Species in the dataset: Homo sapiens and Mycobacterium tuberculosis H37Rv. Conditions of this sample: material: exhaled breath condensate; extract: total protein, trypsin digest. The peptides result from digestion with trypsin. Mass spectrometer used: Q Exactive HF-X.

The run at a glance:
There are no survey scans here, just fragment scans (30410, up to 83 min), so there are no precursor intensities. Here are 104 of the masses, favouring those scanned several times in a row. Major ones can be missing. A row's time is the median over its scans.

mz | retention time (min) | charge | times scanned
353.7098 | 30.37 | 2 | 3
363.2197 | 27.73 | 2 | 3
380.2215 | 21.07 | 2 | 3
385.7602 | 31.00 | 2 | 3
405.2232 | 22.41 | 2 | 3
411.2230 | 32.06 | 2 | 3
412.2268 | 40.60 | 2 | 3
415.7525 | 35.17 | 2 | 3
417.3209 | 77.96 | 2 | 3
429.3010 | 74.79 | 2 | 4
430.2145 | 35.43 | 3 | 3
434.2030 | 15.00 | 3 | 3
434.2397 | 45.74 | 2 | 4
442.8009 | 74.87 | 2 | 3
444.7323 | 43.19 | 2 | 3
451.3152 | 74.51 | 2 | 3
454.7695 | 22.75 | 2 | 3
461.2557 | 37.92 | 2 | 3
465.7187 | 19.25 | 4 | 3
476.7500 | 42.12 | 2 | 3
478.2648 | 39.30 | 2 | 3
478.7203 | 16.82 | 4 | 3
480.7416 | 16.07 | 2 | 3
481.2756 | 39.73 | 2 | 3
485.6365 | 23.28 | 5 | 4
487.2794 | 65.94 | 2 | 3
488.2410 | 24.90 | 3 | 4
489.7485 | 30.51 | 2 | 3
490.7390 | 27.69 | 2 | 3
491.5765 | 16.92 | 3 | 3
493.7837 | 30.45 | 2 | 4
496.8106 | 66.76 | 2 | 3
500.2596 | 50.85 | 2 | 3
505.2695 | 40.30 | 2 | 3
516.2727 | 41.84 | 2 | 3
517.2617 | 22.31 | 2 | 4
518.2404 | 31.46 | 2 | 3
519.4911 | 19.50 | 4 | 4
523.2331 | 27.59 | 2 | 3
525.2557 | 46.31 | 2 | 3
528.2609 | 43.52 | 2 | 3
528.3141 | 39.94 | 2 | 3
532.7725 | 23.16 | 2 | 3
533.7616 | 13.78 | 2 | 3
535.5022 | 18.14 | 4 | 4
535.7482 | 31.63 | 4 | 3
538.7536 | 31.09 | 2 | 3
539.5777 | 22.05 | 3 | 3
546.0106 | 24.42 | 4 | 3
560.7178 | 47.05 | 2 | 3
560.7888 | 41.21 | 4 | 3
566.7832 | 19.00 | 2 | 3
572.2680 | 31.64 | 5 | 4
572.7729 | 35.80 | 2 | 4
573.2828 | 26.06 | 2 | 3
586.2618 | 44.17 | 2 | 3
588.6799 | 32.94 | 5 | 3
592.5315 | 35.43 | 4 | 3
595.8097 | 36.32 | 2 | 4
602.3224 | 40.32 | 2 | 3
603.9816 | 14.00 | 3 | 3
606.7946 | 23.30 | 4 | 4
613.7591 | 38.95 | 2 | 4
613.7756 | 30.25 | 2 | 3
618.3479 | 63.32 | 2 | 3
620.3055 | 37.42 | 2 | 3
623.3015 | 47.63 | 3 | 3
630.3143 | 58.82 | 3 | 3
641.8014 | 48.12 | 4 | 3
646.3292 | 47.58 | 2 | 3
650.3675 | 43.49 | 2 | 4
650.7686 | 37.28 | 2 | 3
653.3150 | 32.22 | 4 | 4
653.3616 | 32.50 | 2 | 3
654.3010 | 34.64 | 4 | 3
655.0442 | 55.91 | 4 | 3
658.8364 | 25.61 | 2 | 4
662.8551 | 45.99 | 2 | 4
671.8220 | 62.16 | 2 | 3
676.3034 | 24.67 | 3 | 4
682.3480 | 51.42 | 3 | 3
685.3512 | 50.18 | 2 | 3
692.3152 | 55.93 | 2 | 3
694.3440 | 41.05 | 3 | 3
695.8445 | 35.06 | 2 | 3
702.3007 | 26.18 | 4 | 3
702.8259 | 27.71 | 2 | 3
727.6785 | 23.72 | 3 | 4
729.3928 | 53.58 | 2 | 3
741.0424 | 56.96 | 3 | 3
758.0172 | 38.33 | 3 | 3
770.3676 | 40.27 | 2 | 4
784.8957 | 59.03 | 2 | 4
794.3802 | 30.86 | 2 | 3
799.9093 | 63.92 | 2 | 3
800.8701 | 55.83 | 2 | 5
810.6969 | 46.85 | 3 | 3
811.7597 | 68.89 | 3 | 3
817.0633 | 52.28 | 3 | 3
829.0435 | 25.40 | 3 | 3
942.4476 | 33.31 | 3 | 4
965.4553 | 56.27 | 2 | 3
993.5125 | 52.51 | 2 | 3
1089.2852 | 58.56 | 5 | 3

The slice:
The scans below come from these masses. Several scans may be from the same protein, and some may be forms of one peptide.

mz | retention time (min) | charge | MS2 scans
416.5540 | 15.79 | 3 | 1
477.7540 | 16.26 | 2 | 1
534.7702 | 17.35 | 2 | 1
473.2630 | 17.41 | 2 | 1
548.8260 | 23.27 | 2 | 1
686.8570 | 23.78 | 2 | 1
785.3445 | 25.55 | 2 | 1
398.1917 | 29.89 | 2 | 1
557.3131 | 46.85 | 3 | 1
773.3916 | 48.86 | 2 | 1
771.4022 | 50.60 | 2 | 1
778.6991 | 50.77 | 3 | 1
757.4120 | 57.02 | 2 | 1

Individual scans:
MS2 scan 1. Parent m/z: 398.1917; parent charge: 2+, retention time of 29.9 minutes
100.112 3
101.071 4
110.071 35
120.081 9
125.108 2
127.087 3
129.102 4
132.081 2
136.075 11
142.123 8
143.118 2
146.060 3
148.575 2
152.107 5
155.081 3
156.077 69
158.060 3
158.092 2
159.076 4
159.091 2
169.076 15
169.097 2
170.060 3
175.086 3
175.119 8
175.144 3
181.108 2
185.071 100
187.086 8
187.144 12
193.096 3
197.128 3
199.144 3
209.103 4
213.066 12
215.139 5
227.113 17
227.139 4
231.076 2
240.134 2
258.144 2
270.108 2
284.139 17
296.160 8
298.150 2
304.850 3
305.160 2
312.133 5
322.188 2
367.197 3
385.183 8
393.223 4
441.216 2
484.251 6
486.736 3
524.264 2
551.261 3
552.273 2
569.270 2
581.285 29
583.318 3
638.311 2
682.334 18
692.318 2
Ranked matches: unknown

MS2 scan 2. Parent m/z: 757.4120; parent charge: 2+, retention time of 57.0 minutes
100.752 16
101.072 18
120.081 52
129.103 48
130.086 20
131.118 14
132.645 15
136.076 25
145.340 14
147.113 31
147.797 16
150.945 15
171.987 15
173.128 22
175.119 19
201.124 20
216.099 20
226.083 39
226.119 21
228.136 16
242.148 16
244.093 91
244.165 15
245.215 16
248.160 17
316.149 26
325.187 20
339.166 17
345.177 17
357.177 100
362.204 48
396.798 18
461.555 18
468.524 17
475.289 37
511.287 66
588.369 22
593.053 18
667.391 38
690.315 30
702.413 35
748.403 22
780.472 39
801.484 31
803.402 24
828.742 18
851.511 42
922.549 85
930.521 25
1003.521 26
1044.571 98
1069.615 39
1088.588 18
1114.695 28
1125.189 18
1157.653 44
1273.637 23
Ranked matches: {"QDLINEVNLLNTK": "firm, 99%"}
Source protein: Anti-sigma-D factor RsdA (rsdA, P9WJ71)
Peaks accounted for: 101.072 = a1, 129.103 = y1-H2O, 130.086 = y1-NH3, 147.113 = y1, 216.099 = a2, 226.083 = b2-H2O, 228.136 = internal-IN, 244.093 = b2, 248.160 = y2, 339.166 = b3-H2O, 345.177 = y3-NH3, 357.177 = b3, 362.204 = y3, 475.289 = y4, 588.369 = y5, 702.413 = y6, 748.403 = prec-H2O++, 801.484 = y7, 930.521 = y8, 1044.571 = y9, 1157.653 = y10
Likely interfering peptide: VTDEFAALRPPGQL [z=2] - 201.124 = b2, 316.149 = b3, 511.287 = y5, 667.391 = y6, 780.472 = y7, 851.511 = y8, 922.549 = y9, 1003.521 = b9, 1069.615 = y10

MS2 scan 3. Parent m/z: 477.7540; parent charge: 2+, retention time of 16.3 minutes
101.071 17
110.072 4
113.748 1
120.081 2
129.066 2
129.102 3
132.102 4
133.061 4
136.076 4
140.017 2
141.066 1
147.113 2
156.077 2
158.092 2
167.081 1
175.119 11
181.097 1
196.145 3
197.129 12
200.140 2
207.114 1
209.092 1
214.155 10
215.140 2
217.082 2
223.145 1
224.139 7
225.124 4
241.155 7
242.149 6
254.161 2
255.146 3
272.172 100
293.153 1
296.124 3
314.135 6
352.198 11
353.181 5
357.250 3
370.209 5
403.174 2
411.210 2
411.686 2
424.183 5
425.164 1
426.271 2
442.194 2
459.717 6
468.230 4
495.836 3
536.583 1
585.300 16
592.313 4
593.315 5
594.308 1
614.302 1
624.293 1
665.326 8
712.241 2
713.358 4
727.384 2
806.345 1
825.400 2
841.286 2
Ranked matches: {"QLQPTDPR": "good, 90%"}
Source protein: Secreted protein (Rv1006, O05592)
Peaks accounted for: 101.071 = a1, 158.092 = y1-NH3, 175.119 = y1, 214.155 = a2, 217.082 = internal-TD, 224.139 = b2-H2O, 225.124 = b2-NH3, 242.149 = b2, 254.161 = y2-H2O, 255.146 = y2-NH3, 272.172 = y2, 293.153 = y5++, 296.124 = internal-PTD-H2O, 314.135 = internal-PTD, 352.198 = b3-H2O, 353.181 = b3-NH3, 370.209 = b3, 442.194 = internal-QPTD, 585.300 = y5, 665.326 = b6-H2O, 713.358 = y6

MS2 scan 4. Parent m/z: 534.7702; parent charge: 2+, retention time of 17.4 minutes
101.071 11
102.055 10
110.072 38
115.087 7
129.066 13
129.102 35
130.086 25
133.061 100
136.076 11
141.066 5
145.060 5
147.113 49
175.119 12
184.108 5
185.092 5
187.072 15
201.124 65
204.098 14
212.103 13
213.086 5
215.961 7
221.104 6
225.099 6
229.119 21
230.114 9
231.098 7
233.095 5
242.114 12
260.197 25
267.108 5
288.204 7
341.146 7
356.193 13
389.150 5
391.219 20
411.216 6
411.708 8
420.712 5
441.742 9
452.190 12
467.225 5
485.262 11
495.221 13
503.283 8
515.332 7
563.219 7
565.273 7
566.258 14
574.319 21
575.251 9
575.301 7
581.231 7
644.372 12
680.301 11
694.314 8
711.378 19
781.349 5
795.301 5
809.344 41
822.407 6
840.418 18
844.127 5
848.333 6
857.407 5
Ranked matches: {"DLEHANEIK": "firm, 99%"}
Source protein: Large ribosomal subunit protein bL9 (rplI, P9WH79)
Peaks accounted for: 102.055 = immonium E, 110.072 = immonium H, 129.102 = y1-H2O, 130.086 = y1-NH3, 147.113 = y1, 201.124 = a2, 229.119 = b2, 260.197 = y2, 267.108 = internal-EH, 356.193 = y6++, 411.708 = y7-H2O++, 420.712 = y7++, 452.190 = internal-EHAN, 467.225 = a4, 495.221 = b4, 503.283 = y4, 566.258 = b5, 574.319 = y5, 680.301 = b6, 711.378 = y6, 781.349 = a7, 809.344 = b7, 822.407 = y7-H2O, 840.418 = y7

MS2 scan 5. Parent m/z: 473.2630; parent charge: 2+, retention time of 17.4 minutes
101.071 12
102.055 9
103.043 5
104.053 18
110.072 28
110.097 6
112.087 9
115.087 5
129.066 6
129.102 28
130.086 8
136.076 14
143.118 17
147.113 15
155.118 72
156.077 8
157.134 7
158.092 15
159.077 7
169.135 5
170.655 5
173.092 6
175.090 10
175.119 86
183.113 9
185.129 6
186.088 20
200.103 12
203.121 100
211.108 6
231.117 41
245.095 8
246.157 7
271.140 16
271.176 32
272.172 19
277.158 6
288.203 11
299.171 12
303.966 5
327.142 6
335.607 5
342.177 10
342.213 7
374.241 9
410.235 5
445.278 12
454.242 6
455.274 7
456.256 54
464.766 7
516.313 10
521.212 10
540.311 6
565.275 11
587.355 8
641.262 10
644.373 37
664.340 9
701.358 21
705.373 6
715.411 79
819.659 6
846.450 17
Ranked matches: {"VMAGAAAQVK": "firm, 99%"}
Source protein: Putative succinate-semialdehyde dehydrogenase [NADP(+)] 2 (aldC, O33340)
Peaks accounted for: 101.071 = immonium Q, 104.053 = immonium M, 129.102 = y1-H2O, 130.086 = y1-NH3, 147.113 = y1, 200.103 = internal-AGA, 203.121 = a2, 231.117 = b2, 271.140 = internal-AAQ, 299.171 = internal-AQV, 342.177 = internal-AAAQ, 374.241 = y3, 445.278 = y4, 516.313 = y5, 587.355 = y6, 644.373 = y7, 715.411 = y8, 846.450 = y9

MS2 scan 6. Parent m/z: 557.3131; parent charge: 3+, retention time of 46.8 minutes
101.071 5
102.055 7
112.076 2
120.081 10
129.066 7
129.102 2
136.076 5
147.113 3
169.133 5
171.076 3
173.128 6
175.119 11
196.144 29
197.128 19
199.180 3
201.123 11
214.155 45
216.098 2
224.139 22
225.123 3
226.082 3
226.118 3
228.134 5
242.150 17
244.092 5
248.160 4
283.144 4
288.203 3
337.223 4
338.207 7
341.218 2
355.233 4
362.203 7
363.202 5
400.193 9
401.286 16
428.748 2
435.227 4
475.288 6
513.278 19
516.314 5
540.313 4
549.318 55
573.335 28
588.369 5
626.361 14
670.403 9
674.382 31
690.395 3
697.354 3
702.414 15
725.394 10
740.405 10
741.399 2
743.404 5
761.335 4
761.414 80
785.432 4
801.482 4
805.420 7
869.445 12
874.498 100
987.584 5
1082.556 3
Compared with scan 2, this peptide measures about 156.11 Da heavier. Shared peaks include scan 2's y1, y2, y3, y4, y5, y6 and y7. Moved by the same mass: that scan's b2 to 400.193 (b3 here), b3 to 513.278 (b4 here).
Ranked matches: {"RQDLINEVNLLNTK": "firm, 99%"}
Source protein: Anti-sigma-D factor RsdA (rsdA, P9WJ71)
Peaks accounted for: 101.071 = immonium Q, 102.055 = immonium E, 129.102 = y1-H2O, 147.113 = y1, 248.160 = y2, 362.203 = y3, 400.193 = b3, 435.227 = b7++, 475.288 = y4, 513.278 = b4, 588.369 = y5, 626.361 = b5, 702.414 = y6, 740.405 = b6, 801.482 = y7, 869.445 = b7, 1082.556 = b9

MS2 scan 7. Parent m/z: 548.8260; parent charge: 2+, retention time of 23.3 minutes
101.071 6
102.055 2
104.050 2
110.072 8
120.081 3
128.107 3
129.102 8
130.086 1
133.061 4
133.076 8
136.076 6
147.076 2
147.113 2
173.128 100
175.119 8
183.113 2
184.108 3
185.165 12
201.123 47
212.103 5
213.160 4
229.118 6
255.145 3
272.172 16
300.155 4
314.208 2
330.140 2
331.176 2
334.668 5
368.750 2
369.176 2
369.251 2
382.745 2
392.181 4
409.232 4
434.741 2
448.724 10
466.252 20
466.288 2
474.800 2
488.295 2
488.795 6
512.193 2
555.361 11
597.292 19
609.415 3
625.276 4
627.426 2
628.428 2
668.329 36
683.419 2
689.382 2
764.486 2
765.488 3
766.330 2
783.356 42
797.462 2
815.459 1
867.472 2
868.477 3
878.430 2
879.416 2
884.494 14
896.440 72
Ranked matches: {"LVSNQPIVAR": "good, 90%"}
Source protein: Anti-sigma factor antagonist (Rv1904, O07728)
Peaks accounted for: 101.071 = immonium Q, 175.119 = y1, 185.165 = a2, 213.160 = b2, 555.361 = y5, 683.419 = y6, 797.462 = y7, 867.472 = y8-NH3, 884.494 = y8
Likely interfering peptide: TVLDAMGHPR [z=2] - 201.123 = b2, 272.172 = y2, 314.208 = b3, 409.232 = y3, 466.252 = y4, 597.292 = y5, 668.329 = y6, 783.356 = y7, 896.440 = y8

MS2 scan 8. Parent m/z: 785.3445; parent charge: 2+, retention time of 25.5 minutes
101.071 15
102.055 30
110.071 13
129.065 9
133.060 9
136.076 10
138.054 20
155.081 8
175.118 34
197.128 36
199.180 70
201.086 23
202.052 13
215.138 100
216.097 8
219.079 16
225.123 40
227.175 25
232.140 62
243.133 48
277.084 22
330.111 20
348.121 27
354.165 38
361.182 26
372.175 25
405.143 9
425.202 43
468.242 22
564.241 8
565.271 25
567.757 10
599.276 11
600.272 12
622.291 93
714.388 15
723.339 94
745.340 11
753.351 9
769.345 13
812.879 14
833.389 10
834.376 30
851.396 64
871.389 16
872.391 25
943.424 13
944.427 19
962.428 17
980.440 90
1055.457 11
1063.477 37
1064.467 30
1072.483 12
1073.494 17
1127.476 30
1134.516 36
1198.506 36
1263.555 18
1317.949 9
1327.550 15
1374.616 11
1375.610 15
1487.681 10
Ranked matches: {"ELEAM[+15.9949]EQTGGFEGR": "firm, 99%"}
Source protein: Small ribosomal subunit protein uS2 (rpsB, P9WH39)
Peaks accounted for: 101.071 = immonium Q, 102.055 = a1, 175.118 = y1, 201.086 = internal-EA, 215.138 = a2, 216.097 = internal-TGG, 219.079 = internal-AM[+15.9949], 225.123 = b2-H2O, 232.140 = y2, 243.133 = b2, 277.084 = internal-M[+15.9949]E, 330.111 = internal-EAM[+15.9949]-H2O, 348.121 = internal-EAM[+15.9949], 354.165 = b3-H2O, 361.182 = y3, 372.175 = b3, 405.143 = internal-M[+15.9949]EQ, 425.202 = b4-H2O, 564.241 = y10++, 565.271 = y5, 622.291 = y6, 723.339 = y7, 833.389 = y8-H2O, 834.376 = y8-NH3, 851.396 = y8, 962.428 = y9-H2O, 980.440 = y9, 1063.477 = y10-CH4SO, 1127.476 = y10, 1134.516 = y11-CH4SO, 1198.506 = y11, 1263.555 = y12-CH4SO, 1327.550 = y12

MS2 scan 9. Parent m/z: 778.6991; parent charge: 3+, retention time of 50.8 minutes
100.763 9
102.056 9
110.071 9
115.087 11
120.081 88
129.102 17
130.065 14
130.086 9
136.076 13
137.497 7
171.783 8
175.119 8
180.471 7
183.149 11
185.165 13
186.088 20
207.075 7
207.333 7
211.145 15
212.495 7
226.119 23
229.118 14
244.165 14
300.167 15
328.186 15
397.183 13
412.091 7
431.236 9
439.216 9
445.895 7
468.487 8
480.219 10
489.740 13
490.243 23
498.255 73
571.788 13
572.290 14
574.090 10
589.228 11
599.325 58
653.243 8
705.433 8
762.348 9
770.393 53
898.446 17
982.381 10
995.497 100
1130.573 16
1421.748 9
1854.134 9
Ranked matches: {"GQYEDLM[+15.9949]EPLFPQGNPAQQR": "good, 90%"}
Source protein: Secreted protein (Rv1006, O05592)
Peaks accounted for: 102.056 = immonium E, 120.081 = immonium F, 136.076 = immonium Y, 175.119 = y1, 183.149 = internal-PL-CO, 186.088 = b2, 211.145 = internal-PL, 226.119 = internal-PQ, 229.118 = internal-DL, 300.167 = y5++, 397.183 = internal-PQGN, 431.236 = y3, 489.740 = y9-NH3++, 498.255 = y9++, 571.788 = y10++, 572.290 = y10++ isotope, 599.325 = y5, 770.393 = y7, 898.446 = y8, 982.381 = b8, 995.497 = y9

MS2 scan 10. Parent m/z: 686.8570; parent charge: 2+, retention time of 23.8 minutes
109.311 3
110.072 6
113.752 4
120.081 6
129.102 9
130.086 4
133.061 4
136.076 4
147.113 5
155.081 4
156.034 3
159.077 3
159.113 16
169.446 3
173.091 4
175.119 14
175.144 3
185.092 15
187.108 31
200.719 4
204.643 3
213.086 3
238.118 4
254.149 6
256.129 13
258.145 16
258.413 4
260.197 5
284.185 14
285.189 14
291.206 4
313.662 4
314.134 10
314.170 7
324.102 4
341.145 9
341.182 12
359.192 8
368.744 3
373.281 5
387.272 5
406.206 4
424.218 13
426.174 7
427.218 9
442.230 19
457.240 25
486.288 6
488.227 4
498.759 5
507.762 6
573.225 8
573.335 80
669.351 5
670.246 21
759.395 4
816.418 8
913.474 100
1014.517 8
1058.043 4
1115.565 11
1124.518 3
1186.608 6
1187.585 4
Ranked matches: {"SVATTPGADPSITR": "firm, 99%"}
Source protein: Trehalose-binding lipoprotein LpqY (lpqY, P9WGU9)
Peaks accounted for: 155.081 = internal-PG, 159.113 = a2, 173.091 = internal-AT, 175.119 = y1, 185.092 = internal-PS, 187.108 = b2, 213.086 = internal-DP, 238.118 = internal-TPG-H2O, 256.129 = internal-TPG, 258.145 = b3, 341.145 = internal-PGAD, 341.182 = b4-H2O, 359.192 = b4, 442.230 = b5-H2O, 457.240 = y9++, 498.759 = y10-H2O++, 507.762 = y10++, 573.335 = y5, 759.395 = y7, 816.418 = y8, 913.474 = y9, 1014.517 = y10, 1115.565 = y11, 1186.608 = y12

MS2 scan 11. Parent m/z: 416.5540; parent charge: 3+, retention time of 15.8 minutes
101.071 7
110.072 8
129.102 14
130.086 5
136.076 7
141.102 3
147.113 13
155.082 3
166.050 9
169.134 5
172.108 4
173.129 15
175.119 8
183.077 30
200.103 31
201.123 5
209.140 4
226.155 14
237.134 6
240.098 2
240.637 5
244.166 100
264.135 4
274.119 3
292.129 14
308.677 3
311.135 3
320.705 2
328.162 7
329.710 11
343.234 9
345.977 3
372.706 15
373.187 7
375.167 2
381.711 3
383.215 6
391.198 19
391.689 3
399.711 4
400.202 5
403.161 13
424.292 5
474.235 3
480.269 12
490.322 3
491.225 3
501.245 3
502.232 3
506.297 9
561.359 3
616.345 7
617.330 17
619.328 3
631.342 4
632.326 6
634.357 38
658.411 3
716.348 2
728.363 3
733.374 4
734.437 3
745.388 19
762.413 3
Ranked matches: {"HVTLTDTPAHR": "good, 90%"}
Source protein: Trehalose-binding lipoprotein LpqY (lpqY, P9WGU9)
Peaks accounted for: 110.072 = immonium H, 175.119 = y1, 209.140 = a2, 237.134 = b2, 240.637 = y4++, 383.215 = y3, 480.269 = y4
Likely interfering peptide: AQQYVPK [z=2] - 147.113 = y1, 200.103 = b2, 244.166 = y2, 328.162 = b3, 343.234 = y3, 491.225 = b4, 506.297 = y4, 634.357 = y5, 762.413 = y6

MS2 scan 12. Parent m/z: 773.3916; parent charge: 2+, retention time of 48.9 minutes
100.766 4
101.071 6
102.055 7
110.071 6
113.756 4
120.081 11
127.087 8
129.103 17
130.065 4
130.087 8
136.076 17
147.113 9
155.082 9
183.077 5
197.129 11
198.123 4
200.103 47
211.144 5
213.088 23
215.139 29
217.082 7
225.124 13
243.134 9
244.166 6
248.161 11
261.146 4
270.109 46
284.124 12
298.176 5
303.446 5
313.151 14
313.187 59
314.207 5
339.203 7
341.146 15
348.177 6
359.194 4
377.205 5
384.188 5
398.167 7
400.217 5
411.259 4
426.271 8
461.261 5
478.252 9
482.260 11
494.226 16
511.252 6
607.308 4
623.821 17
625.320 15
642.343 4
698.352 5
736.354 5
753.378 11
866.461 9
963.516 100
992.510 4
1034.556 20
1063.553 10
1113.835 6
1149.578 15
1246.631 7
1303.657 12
Ranked matches: {"ELGPDAPLQFTETK": "firm, 99%"}
Source protein: Putative succinate-semialdehyde dehydrogenase [NADP(+)] 2 (aldC, O33340)
Peaks accounted for: 101.071 = immonium Q, 102.055 = a1, 120.081 = immonium F, 127.087 = internal-GP-CO, 129.103 = y1-H2O, 130.087 = y1-NH3, 147.113 = y1, 155.082 = internal-GP, 211.144 = internal-PL, 213.088 = internal-PD, 215.139 = a2, 225.124 = b2-H2O, 243.134 = b2, 248.161 = y2, 270.109 = internal-GPD, 284.124 = internal-PDA, 339.203 = internal-PLQ, 341.146 = internal-GPDA, 359.194 = y3-H2O, 377.205 = y3, 478.252 = y4, 482.260 = y8++, 494.226 = b5-H2O, 607.308 = y5-H2O, 623.821 = y11++, 625.320 = y5, 736.354 = y6-NH3, 753.378 = y6, 866.461 = y7, 963.516 = y8, 1034.556 = y9, 1149.578 = y10, 1246.631 = y11, 1303.657 = y12

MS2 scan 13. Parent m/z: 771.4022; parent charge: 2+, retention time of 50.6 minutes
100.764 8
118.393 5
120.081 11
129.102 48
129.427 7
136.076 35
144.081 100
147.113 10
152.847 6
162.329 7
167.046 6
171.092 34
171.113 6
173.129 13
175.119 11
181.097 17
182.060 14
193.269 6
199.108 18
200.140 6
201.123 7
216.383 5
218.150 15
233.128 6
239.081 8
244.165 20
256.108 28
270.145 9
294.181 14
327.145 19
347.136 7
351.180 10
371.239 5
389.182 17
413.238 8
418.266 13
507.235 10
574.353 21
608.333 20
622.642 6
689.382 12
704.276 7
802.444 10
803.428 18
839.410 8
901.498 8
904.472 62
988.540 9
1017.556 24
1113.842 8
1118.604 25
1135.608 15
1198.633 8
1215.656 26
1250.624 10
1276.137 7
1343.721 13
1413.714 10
Ranked matches: {"KYDFSVIDNALTR": "firm, 99%"}
Source protein: Secreted protein (Rv1006, O05592)
Peaks accounted for: 120.081 = immonium F, 136.076 = immonium Y, 175.119 = y1, 371.239 = y3-H2O, 389.182 = b3-H2O, 802.444 = y7, 901.498 = y8, 988.540 = y9, 1118.604 = y10-NH3, 1135.608 = y10, 1250.624 = y11, 1413.714 = y12

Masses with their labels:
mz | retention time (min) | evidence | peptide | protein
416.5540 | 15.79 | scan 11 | HVTLTDTPAHR | lpqY
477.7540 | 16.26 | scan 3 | QLQPTDPR | Secreted protein (O05592)
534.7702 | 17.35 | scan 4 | DLEHANEIK | rplI
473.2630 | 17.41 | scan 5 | VMAGAAAQVK | aldC
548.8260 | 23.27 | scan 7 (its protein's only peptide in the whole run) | LVSNQPIVAR | Anti-sigma factor antagonist (O07728) (rests on one peptide)
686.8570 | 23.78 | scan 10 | SVATTPGADPSITR | lpqY
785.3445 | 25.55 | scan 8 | ELEAM[+15.9949]EQTGGFEGR | rpsB
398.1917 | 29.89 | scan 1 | unknown | -
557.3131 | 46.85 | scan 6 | RQDLINEVNLLNTK | rsdA
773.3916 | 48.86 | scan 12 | ELGPDAPLQFTETK | aldC
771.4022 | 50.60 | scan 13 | KYDFSVIDNALTR | Secreted protein (O05592)
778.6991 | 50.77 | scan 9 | GQYEDLM[+15.9949]EPLFPQGNPAQQR | Secreted protein (O05592)
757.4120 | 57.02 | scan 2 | QDLINEVNLLNTK | rsdA

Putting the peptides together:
- Scans 2 and 6: 2 peptides of Anti-sigma-D factor RsdA (rsdA, P9WJ71). These scans cover residues 176-189 of its 299 residues.
- Scans 3, 9 and 13: 3 peptides of Secreted protein (Rv1006, O05592). These scans cover residues 58-77, 95-102 and 113-125 of its 567 residues.
- Scans 5 and 12: 2 peptides of Putative succinate-semialdehyde dehydrogenase [NADP(+)] 2 (aldC, O33340). These scans cover residues 215-224 and 432-445 of its 455 residues.
- Scans 10 and 11: 2 peptides of Trehalose-binding lipoprotein LpqY (lpqY, P9WGU9). These scans cover residues 220-230 and 242-255 of its 468 residues.